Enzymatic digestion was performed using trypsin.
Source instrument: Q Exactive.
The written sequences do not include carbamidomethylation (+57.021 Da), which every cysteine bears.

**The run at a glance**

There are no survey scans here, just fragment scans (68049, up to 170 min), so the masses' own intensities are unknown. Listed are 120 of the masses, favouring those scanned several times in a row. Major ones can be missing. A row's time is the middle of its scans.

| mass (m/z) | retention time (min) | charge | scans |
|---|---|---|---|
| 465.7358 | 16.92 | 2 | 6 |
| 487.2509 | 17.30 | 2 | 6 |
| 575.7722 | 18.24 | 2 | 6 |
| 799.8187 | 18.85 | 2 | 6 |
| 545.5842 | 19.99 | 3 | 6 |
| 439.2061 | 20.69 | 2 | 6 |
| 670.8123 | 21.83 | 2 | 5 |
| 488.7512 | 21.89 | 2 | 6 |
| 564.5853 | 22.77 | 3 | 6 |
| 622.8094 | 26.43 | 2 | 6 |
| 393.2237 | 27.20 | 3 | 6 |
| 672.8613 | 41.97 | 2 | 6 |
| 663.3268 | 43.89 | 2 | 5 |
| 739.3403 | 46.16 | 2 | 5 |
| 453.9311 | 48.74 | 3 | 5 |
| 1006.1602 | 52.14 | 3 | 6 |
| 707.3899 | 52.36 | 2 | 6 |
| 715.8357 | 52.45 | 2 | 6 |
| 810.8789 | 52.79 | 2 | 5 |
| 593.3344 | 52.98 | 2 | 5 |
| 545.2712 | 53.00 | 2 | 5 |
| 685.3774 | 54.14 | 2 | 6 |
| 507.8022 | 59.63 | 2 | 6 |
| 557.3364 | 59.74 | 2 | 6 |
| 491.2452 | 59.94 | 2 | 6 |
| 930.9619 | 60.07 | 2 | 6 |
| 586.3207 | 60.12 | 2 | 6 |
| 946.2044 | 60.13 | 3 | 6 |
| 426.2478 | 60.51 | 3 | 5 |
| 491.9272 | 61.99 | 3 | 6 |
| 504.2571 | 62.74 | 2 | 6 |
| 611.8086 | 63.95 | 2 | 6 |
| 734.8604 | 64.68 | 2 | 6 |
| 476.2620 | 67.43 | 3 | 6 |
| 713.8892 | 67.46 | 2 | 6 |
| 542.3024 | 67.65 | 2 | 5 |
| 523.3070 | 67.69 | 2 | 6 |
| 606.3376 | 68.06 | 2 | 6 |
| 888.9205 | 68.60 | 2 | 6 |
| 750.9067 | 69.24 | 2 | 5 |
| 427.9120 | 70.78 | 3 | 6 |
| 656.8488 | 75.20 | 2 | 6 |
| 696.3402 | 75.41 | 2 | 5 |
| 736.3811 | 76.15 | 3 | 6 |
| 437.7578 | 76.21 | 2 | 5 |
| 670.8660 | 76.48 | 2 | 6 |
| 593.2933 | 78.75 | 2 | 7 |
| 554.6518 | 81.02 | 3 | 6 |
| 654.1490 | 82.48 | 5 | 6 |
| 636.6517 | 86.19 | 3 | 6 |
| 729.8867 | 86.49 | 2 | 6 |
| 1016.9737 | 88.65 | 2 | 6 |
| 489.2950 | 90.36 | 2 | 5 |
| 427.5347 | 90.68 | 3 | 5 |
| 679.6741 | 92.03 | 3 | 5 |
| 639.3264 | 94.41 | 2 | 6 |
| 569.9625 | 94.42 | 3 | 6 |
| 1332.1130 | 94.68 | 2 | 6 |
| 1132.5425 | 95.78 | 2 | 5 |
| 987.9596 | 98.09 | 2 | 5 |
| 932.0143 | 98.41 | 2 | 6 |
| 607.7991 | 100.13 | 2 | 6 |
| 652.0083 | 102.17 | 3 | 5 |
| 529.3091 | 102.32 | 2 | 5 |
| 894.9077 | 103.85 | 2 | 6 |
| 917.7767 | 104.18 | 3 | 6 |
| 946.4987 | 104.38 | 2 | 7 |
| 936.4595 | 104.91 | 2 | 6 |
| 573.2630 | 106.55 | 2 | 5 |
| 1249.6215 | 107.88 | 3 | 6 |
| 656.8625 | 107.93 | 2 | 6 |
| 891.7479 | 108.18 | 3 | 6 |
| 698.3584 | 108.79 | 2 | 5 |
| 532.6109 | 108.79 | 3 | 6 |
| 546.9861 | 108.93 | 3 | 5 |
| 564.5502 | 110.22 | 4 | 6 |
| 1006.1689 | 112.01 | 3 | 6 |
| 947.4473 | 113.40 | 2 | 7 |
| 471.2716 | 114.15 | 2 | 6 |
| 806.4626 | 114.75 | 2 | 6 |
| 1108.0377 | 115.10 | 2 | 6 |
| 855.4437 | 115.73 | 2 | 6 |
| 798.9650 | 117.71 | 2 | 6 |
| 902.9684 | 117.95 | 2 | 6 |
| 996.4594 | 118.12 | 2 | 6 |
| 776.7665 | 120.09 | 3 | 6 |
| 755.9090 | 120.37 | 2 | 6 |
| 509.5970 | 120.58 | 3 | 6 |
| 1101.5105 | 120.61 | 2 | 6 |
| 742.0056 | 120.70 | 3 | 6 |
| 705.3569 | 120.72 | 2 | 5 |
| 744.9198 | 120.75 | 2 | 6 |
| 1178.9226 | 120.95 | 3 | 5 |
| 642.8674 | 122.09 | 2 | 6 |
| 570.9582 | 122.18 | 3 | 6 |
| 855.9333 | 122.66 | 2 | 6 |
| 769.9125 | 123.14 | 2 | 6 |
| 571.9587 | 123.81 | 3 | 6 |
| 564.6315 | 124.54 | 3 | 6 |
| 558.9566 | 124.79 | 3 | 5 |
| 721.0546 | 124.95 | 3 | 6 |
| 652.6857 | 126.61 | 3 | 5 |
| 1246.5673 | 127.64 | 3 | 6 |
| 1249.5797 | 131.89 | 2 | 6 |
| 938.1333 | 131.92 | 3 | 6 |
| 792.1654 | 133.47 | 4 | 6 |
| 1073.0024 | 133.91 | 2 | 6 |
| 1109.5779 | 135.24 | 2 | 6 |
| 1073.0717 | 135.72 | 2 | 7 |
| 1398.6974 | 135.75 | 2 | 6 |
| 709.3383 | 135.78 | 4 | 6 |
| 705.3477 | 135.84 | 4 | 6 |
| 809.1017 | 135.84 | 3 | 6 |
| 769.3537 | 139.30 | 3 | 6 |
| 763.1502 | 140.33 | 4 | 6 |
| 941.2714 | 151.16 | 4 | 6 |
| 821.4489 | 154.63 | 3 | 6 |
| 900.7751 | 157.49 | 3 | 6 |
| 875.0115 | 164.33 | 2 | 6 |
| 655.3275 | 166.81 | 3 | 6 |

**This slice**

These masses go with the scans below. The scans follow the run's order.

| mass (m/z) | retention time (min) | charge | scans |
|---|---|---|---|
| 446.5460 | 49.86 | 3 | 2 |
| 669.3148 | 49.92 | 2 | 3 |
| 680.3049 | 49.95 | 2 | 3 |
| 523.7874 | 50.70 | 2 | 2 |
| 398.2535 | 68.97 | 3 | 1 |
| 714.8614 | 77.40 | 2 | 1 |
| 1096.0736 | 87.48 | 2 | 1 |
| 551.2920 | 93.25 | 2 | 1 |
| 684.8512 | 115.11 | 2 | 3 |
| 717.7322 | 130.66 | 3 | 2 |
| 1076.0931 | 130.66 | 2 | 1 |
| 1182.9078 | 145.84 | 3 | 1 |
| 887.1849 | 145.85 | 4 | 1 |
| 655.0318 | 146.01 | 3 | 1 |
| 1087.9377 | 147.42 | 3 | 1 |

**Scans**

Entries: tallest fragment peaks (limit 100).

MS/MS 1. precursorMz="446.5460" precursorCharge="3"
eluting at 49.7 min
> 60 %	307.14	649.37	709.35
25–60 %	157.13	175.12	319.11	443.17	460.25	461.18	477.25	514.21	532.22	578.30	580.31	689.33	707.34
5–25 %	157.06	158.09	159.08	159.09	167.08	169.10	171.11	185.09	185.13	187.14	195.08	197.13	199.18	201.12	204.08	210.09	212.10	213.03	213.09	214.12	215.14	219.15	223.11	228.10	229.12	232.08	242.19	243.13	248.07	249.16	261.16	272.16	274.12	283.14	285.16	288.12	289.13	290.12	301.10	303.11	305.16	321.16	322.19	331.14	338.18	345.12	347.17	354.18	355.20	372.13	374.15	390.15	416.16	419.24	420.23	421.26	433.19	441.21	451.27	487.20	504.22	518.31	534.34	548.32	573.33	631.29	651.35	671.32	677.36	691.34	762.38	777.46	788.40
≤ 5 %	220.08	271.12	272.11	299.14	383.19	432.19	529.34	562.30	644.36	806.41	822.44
Sequence: SCAAAAIDTGLCK, probability 0.99
What each peak is:
307.14 y2
420.23 y3
477.25 y4
578.30 y5
347.17 y6++
806.41 y7
248.07 b2
319.11 b3
390.15 b4
461.18 b5
532.22 b6
289.13 y2-H2O
290.12 y2-NH3
788.40 y7-H2O
301.10 b3-H2O
372.13 b4-H2O
443.17 b5-H2O
514.21 b6-H2O
220.08 a2
433.19 a5
504.22 a6
214.12 int. AAA
272.16 int. TGL
285.16 int. AAAA
303.11 int. CAA
331.14 int. GLC
374.15 int. CAAA
432.19 int. TGLC

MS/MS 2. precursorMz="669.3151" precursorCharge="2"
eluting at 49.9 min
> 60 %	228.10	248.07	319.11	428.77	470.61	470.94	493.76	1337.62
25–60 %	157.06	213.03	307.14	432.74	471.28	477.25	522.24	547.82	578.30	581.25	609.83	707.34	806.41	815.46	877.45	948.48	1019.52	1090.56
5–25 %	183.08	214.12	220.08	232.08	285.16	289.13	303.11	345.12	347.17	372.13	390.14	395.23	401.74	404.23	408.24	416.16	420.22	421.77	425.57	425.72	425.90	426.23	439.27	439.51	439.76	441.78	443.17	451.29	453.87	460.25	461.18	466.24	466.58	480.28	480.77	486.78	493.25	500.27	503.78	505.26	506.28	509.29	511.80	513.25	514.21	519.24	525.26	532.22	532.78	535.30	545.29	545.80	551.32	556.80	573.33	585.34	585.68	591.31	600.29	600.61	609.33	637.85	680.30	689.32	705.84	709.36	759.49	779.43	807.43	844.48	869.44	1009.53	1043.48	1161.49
The same neutral mass as scan 1, in a different charge state and at about the same time. Recurring here: scan 1's b5, b6, y2, y3, y4, y5, y6++ and y7.
Sequence: SCAAAAIDTGLCK, probability 0.99
What each peak is:
307.14 y2
420.22 y3
477.25 y4
578.30 y5
347.17 y6++
806.41 y7
877.45 y8
948.48 y9
1019.52 y10
1090.56 y11
248.07 b2
319.11 b3
390.14 b4
461.18 b5
532.22 b6
289.13 y2-H2O
372.13 b4-H2O
443.17 b5-H2O
514.21 b6-H2O
220.08 a2
1337.62 precursor
214.12 int. AAA
285.16 int. AAAA
303.11 int. CAA

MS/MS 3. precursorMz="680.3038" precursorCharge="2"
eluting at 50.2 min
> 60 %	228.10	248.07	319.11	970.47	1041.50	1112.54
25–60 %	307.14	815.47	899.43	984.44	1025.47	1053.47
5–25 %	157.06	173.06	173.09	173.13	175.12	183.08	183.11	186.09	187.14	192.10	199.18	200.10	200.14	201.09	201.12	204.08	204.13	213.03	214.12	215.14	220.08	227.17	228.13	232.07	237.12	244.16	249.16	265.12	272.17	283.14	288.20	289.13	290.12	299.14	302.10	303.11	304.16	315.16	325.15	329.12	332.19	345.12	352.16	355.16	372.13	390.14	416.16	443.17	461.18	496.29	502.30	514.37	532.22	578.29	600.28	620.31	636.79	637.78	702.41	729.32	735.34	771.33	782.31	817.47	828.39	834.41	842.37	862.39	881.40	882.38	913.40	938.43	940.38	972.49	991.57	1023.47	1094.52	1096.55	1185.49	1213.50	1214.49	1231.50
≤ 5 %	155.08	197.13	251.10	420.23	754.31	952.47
Relative to scan 1, the neutral mass is about 21.98 Da heavier. The peaks in common include scan 1's b2, b3, b4, b5, b6, y2, y3 and y5. Shifted by that mass: that scan's y7 to 828.39.
Sequence: SCAAAAIDTGLCK with a sodium ion in place of a proton (+21.982 Da); the site is not settled, probability 0.90
What each peak is:
307.14 y2
420.23 y3
578.29 y5
828.39 y7
899.43 y8
970.47 y9
1041.50 y10
1112.54 y11
636.79 y12++
248.07 b2
319.11 b3
390.14 b4
461.18 b5
532.22 b6
782.31 b8
940.38 b10
1053.47 b11
1213.50 b12
289.13 y2-H2O
290.12 y2-NH3
1094.52 y11-H2O
372.13 b4-H2O
443.17 b5-H2O
220.08 a2
754.31 a8
1025.47 a11
1185.49 a12
204.08 int. CA-CO
214.12 int. AAA
232.07 int. CA
251.10 int. ID(+21.98)
303.11 int. CAA

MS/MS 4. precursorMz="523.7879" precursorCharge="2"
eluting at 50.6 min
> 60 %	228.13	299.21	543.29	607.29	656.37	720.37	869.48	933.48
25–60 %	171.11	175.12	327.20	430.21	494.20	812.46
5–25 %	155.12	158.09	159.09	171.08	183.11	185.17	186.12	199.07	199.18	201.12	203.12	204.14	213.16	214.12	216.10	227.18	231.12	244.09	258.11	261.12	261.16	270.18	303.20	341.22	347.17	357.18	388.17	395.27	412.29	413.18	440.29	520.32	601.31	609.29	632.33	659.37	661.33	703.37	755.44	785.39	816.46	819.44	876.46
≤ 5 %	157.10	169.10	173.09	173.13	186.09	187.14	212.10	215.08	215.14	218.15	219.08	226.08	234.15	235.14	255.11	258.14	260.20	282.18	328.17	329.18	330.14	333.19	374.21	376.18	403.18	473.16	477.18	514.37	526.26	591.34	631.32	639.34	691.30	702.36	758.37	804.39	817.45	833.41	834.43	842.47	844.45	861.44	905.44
Sequence: IGGVIIM(+15.99)GDR, probability 0.99
What each peak is:
175.12 y1
347.17 y3
494.20 y4
607.29 y5
720.37 y6
819.44 y7
876.46 y8
933.48 y9
171.11 b2
228.13 b3
327.20 b4
440.29 b5
158.09 y1-NH3
330.14 y3-NH3
430.21 y4-CH4SO
477.18 y4-NH3
543.29 y5-CH4SO
656.37 y6-CH4SO
702.36 y6-H2O
755.44 y7-CH4SO
812.46 y8-CH4SO
869.48 y9-CH4SO
299.21 a4
412.29 a5
214.12 int. GGV
270.18 int. GVI
374.21 int. IIM(+15.99)

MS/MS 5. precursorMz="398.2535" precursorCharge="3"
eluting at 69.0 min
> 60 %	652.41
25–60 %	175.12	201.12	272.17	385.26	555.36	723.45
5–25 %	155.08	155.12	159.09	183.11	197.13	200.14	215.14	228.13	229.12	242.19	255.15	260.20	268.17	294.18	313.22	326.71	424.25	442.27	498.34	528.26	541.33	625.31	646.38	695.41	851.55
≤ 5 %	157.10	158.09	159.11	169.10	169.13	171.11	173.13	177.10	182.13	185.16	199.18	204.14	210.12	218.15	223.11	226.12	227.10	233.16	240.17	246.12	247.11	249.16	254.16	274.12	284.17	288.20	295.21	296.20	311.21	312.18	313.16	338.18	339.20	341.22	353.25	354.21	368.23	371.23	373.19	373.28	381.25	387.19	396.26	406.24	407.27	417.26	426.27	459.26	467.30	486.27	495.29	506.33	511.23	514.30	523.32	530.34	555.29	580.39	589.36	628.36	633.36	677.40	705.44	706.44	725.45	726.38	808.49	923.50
Sequence: VEIKAPGIIPR, probability 0.99
What each peak is:
175.12 y1
272.17 y2
385.26 y3
498.34 y4
555.36 y5
652.41 y6
326.71 y6++
723.45 y7
851.55 y8
426.27 y8++
229.12 b2
541.33 b5
695.41 b7
808.49 b8
158.09 y1-NH3
254.16 y2-H2O
255.15 y2-NH3
368.23 y3-NH3
523.32 b5-H2O
677.40 b7-H2O
339.20 b7-H2O++
201.12 a2
155.08 int. PG
169.10 int. AP
171.11 int. GI
200.14 int. KA
226.12 int. APG
242.19 int. IK
268.17 int. PGI
313.22 int. IKA
354.21 int. KAPG
371.23 int. EIK
381.25 int. PGII
442.27 int. EIKA

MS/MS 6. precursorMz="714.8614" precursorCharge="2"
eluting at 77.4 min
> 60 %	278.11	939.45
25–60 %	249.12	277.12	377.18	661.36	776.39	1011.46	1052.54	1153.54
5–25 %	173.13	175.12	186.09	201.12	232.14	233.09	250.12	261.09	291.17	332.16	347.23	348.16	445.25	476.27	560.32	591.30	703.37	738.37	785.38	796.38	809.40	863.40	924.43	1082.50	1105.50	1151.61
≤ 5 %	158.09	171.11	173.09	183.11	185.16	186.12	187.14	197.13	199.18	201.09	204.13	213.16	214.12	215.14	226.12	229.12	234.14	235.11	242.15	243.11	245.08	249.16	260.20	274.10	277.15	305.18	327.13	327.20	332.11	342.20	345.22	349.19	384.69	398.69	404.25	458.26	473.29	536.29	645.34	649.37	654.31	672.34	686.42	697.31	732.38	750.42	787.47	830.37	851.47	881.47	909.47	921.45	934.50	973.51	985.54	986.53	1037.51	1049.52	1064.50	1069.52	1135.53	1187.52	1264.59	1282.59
Sequence: YNVVYETSGAIGR, probability 0.99
What each peak is:
175.12 y1
232.14 y2
345.22 y3
473.29 y5
560.32 y6
661.36 y7
1052.54 y10
1151.61 y11
278.11 b2
377.18 b3
158.09 y1-NH3
261.09 b2-NH3
250.12 a2
349.19 a3
242.15 int. GAI

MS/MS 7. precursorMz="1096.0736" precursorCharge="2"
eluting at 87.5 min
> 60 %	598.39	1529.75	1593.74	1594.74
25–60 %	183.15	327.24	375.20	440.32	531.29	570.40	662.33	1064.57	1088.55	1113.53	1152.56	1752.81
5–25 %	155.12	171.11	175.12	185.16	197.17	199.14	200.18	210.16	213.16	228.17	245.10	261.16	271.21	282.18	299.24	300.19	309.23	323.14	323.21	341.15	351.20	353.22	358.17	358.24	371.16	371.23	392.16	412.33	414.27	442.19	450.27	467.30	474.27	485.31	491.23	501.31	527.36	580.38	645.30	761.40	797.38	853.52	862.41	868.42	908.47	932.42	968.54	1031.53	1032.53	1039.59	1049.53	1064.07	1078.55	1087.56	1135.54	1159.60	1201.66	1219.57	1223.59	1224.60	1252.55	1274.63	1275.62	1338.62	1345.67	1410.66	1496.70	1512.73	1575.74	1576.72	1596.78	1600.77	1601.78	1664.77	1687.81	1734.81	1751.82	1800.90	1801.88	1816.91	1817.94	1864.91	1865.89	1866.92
Sequence: KVVISAPSADAPM(+15.99)FVMGVNNK, probability 0.99
What each peak is:
261.16 y2
375.20 y3
474.27 y4
531.29 y5
662.33 y6
761.40 y7
908.47 y8
1152.56 y10
1223.59 y11
1338.62 y12
1496.70 y14
1593.74 y15
797.38 y15++
1664.77 y16
1751.82 y17
1864.91 y18
228.17 b2
327.24 b3
440.32 b4
527.36 b5
598.39 b6
853.52 b9
968.54 b10
1039.59 b11
1816.91 b18
358.17 y3-NH3
645.30 y6-NH3
1088.55 y10-CH4SO
1135.54 y10-NH3
1159.60 y11-CH4SO
1274.63 y12-CH4SO
1345.67 y13-CH4SO
1529.75 y15-CH4SO
1575.74 y15-H2O
1576.72 y15-NH3
1687.81 y17-CH4SO
1734.81 y17-NH3
1800.90 y18-CH4SO
210.16 b2-H2O
309.23 b3-H2O
580.38 b6-H2O
200.18 a2
299.24 a3
412.33 a4
570.40 a6
1064.07 precursor-CH4SO++
1087.56 precursor-NH3++
185.16 int. VI-CO
199.14 int. VV
213.16 int. VI
245.10 int. PM(+15.99)
282.18 int. VIS-H2O
300.19 int. VIS
371.16 int. PSAD
371.23 int. VISA
392.16 int. PM(+15.99)F
442.19 int. PSADA
491.23 int. PM(+15.99)FV
1064.57 precursor-CH4SO++ 13C
1224.60 y11 13C
1275.62 y12-CH4SO 13C
1594.74 y15 13C
1752.81 y17 13C

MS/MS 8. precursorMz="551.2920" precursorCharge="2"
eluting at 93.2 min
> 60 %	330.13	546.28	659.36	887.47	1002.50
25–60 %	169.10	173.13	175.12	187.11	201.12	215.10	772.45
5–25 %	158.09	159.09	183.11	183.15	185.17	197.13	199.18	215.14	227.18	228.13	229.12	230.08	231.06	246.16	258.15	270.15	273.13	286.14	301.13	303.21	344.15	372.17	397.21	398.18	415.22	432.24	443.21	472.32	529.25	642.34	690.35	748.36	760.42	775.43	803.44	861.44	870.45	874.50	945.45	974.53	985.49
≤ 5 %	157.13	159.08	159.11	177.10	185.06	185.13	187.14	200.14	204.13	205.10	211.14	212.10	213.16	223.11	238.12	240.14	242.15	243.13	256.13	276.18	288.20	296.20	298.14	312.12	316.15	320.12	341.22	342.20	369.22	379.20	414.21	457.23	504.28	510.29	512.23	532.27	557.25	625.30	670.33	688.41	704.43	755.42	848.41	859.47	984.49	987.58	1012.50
Sequence: VDDLINWAR, probability 0.99
What each peak is:
175.12 y1
246.16 y2
432.24 y3
546.28 y4
659.36 y5
772.45 y6
887.47 y7
1002.50 y8
215.10 b2
330.13 b3
443.21 b4
158.09 y1-NH3
529.25 y4-NH3
642.34 y5-NH3
755.42 y6-NH3
870.45 y7-NH3
984.49 y8-H2O
312.12 b3-H2O
187.11 a2
415.22 a4
199.18 int. LI-CO
200.14 int. IN-CO
227.18 int. LI
228.13 int. IN
231.06 int. DD
273.13 int. NW-CO
301.13 int. NW
341.22 int. LIN
342.20 int. DLI
344.15 int. DDL
372.17 int. NWA
414.21 int. INW
457.23 int. DDLI
159.09 imm W
985.49 y8-H2O 13C

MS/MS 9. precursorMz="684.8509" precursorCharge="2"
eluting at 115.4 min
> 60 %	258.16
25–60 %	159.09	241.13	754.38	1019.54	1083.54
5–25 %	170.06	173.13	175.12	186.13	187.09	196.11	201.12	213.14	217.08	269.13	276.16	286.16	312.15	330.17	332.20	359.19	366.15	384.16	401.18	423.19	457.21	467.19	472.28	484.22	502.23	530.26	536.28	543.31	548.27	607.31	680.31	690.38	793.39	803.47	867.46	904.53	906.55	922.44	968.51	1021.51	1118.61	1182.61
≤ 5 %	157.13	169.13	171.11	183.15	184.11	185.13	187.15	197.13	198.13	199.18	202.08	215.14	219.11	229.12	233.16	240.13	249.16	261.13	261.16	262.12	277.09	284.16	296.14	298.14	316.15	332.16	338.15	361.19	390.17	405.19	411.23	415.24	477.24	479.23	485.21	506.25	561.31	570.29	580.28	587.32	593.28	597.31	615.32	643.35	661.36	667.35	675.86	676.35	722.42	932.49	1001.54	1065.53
Sequence: WVDTIFSLMEK, probability 0.99
What each peak is:
276.16 y2
607.31 y5
754.38 y6
867.46 y7
968.51 y8
1083.54 y9
1182.61 y10
286.16 b2
401.18 b3
502.23 b4
615.32 b5
390.17 y3-NH3
1065.53 y9-H2O
484.22 b4-H2O
597.31 b5-H2O
258.16 a2
312.15 int. DTI-H2O
330.17 int. DTI
332.16 int. SLM
477.24 int. DTIF
479.23 int. FSLM
159.09 imm W

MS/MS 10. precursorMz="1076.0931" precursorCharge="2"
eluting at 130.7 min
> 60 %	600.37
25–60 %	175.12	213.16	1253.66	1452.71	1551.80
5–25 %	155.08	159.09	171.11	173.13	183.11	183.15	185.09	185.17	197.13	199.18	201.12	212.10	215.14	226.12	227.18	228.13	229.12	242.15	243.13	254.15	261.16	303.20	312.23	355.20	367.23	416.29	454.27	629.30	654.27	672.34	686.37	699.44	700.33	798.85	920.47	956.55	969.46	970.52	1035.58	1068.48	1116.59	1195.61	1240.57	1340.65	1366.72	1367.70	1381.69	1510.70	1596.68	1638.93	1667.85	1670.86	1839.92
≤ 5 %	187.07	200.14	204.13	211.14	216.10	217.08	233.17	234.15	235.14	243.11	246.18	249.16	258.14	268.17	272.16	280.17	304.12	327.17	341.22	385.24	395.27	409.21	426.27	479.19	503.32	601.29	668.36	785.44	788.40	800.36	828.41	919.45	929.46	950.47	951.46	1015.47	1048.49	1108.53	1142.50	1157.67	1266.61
Sequence: VLVTASDVLHCWAVPSLGVK, probability 0.99
What each peak is:
246.18 y2
303.20 y3
416.29 y4
503.32 y5
600.37 y6
699.44 y7
956.55 y9
1116.59 y10
1253.66 y11
1366.72 y12
1667.85 y15
1839.92 y17
920.47 y17++
213.16 b2
312.23 b3
686.37 b7
785.44 b8
1035.58 b10
1195.61 b11
1381.69 b12
1452.71 b13
1551.80 b14
395.27 b4-H2O
668.36 b7-H2O
185.17 a2
171.11 int. AV
173.13 int. VT-CO
183.11 int. VT-H2O
185.09 int. PS
197.13 int. VP
201.12 int. VT
258.14 int. SLG
268.17 int. AVP
355.20 int. AVPS
385.24 int. LVTA
454.27 int. PSLGV
159.09 imm W

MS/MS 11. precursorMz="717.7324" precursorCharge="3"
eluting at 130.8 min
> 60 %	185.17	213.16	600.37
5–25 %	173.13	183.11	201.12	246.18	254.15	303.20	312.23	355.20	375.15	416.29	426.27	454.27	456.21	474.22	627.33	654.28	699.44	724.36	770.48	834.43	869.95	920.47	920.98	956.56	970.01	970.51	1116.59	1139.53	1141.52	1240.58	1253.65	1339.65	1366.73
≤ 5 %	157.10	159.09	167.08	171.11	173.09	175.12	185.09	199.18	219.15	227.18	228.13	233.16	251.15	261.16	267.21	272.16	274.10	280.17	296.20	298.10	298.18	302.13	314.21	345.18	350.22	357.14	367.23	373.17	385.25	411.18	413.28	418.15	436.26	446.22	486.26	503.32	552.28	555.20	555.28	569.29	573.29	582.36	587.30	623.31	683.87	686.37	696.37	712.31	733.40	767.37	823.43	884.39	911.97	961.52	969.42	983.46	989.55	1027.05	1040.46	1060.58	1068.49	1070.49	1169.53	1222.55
Same neutral mass as scan 10, in a different charge state and at about the same time. The peaks in common include scan 10's y5, y6, y7, y9, y10, y11, y12 and y17++.
Sequence: VLVTASDVLHCWAVPSLGVK, probability 0.99
What each peak is:
246.18 y2
303.20 y3
416.29 y4
503.32 y5
600.37 y6
699.44 y7
770.48 y8
956.56 y9
1116.59 y10
1253.65 y11
627.33 y11++
1366.73 y12
683.87 y12++
733.40 y13++
834.43 y15++
869.95 y16++
920.47 y17++
970.01 y18++
213.16 b2
312.23 b3
413.28 b4
686.37 b7
582.36 y6-H2O
185.17 a2
157.10 int. GV
167.08 int. PS-H2O
171.11 int. AV
173.09 int. TA
173.13 int. VT-CO
183.11 int. VT-H2O
185.09 int. PS
201.12 int. VT
251.15 int. LH
254.15 int. VTA-H2O
272.16 int. VTA
274.10 int. ASD
280.17 int. PSL-H2O
296.20 int. LVT-H2O
298.10 int. HC
298.18 int. PSL
302.13 int. SDV
314.21 int. LVT
350.22 int. VLH
355.20 int. AVPS
373.17 int. ASDV
375.15 int. TASD
385.25 int. LVTA
411.18 int. LHC
418.15 int. CWA
454.27 int. PSLGV
159.09 imm W
920.98 y17++ 13C
970.51 y18++ 13C

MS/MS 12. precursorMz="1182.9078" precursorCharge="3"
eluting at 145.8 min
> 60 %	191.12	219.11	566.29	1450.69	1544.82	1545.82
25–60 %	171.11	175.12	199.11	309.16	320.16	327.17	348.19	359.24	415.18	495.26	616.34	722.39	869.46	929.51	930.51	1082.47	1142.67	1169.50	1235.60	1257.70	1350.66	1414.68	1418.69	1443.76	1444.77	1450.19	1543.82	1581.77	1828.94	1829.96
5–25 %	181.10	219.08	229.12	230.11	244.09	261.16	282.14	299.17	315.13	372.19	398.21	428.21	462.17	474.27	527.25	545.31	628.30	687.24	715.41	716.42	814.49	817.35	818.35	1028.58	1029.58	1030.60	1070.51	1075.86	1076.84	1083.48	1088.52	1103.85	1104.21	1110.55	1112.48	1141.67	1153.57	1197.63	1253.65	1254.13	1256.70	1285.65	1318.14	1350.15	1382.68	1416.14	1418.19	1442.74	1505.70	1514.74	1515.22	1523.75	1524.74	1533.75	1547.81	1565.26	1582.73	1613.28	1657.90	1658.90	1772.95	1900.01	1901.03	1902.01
Sequence: AFTPTQSEETYSMVTANRFWSQIFGVAFSNK picked at isotope +2, probability 0.75 or AFTPTQSEETYSMVTAN(+0.98)RFWSQIFGVAFSNK picked at isotope +1, probability 0.10 or none of these, probability 0.15
A deamidated peptide is hard to tell from a heavier isotope of the unmodified one.
What each peak is under the best match:
261.16 y2
348.19 y3
495.26 y4
566.29 y5
722.39 y7
869.46 y8
1197.63 y11
1450.19 y25++
1613.28 y28++
1075.86 y28+++
219.11 b2
320.16 b3
1505.70 y26-NH3++
191.12 a2
309.16 int. PTQ-H2O
327.17 int. PTQ
1450.69 y25++ 13C

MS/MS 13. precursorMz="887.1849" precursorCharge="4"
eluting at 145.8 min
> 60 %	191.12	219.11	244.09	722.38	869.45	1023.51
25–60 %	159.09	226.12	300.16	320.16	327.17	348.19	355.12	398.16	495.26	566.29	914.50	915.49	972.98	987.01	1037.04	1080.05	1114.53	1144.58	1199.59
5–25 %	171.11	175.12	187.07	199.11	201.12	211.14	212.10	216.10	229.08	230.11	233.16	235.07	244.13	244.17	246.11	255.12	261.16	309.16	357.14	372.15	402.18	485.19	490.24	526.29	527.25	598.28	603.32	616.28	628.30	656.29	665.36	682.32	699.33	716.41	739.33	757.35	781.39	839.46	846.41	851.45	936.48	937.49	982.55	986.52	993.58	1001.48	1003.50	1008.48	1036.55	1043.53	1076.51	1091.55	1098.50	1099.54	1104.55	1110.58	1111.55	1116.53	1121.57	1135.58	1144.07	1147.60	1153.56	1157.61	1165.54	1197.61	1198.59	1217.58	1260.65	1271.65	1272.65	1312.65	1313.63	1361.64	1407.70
Sequence: AFTPTQSEETYSMVTANRFWSQIFGVAFSNK picked at isotope +1, probability 0.98
What each peak is:
261.16 y2
348.19 y3
495.26 y4
566.29 y5
665.36 y6
722.38 y7
869.45 y8
982.55 y9
936.48 y16++
987.01 y17++
1036.55 y18++
219.11 b2
320.16 b3
244.13 y2-NH3
851.45 y8-H2O
628.30 b6-H2O
1165.54 b20-H2O++
191.12 a2
300.16 int. TPT
309.16 int. PTQ-H2O
327.17 int. PTQ
159.09 imm W

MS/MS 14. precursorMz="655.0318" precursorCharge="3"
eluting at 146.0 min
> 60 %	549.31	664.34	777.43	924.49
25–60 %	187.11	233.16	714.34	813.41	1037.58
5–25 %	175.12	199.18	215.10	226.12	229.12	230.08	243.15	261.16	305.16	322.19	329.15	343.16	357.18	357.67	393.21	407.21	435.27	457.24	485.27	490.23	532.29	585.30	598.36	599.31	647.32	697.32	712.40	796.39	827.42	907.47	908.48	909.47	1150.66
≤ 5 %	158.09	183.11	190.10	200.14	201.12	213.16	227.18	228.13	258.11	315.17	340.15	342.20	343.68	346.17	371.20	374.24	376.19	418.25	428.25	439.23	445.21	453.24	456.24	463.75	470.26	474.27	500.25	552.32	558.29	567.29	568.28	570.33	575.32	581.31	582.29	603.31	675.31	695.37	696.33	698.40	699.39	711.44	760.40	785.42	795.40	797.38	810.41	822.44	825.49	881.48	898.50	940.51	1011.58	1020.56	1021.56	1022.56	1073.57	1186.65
Sequence: no reliable match

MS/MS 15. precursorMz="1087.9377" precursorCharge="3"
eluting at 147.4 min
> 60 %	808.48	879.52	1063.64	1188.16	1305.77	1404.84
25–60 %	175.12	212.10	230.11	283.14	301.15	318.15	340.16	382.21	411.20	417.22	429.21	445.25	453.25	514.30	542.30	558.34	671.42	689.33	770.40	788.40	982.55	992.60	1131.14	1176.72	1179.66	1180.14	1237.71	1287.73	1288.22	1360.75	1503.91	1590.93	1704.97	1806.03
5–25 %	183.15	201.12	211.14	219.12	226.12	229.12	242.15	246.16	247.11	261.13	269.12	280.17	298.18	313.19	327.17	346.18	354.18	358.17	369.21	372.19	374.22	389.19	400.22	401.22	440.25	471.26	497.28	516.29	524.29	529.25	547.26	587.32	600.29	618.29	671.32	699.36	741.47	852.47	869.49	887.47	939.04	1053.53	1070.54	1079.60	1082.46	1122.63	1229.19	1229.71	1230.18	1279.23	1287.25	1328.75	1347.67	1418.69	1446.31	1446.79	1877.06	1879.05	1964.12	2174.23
Sequence: unassigned

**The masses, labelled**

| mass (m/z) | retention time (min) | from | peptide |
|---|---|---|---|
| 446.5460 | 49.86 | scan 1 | SCAAAAIDTGLCK |
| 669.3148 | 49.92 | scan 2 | SCAAAAIDTGLCK |
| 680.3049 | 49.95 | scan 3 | SCAAAAIDTGLCK and a sodium ion in place of a proton (+21.982 Da), position not fixed by the fragments |
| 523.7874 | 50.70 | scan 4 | IGGVIIM(+15.99)GDR |
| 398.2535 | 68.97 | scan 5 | VEIKAPGIIPR |
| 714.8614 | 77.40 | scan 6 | YNVVYETSGAIGR |
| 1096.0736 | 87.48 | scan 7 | KVVISAPSADAPM(+15.99)FVMGVNNK |
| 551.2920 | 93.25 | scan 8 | VDDLINWAR |
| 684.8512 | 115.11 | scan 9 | WVDTIFSLMEK |
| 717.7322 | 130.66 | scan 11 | VLVTASDVLHCWAVPSLGVK |
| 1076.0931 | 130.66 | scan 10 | VLVTASDVLHCWAVPSLGVK |
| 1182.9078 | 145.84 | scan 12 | AFTPTQSEETYSMVTANRFWSQIFGVAFSNK picked at isotope +2 (uncertain) |
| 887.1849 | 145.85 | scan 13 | AFTPTQSEETYSMVTANRFWSQIFGVAFSNK picked at isotope +1 |
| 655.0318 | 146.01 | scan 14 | not assigned |
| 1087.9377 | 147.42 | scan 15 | not assigned |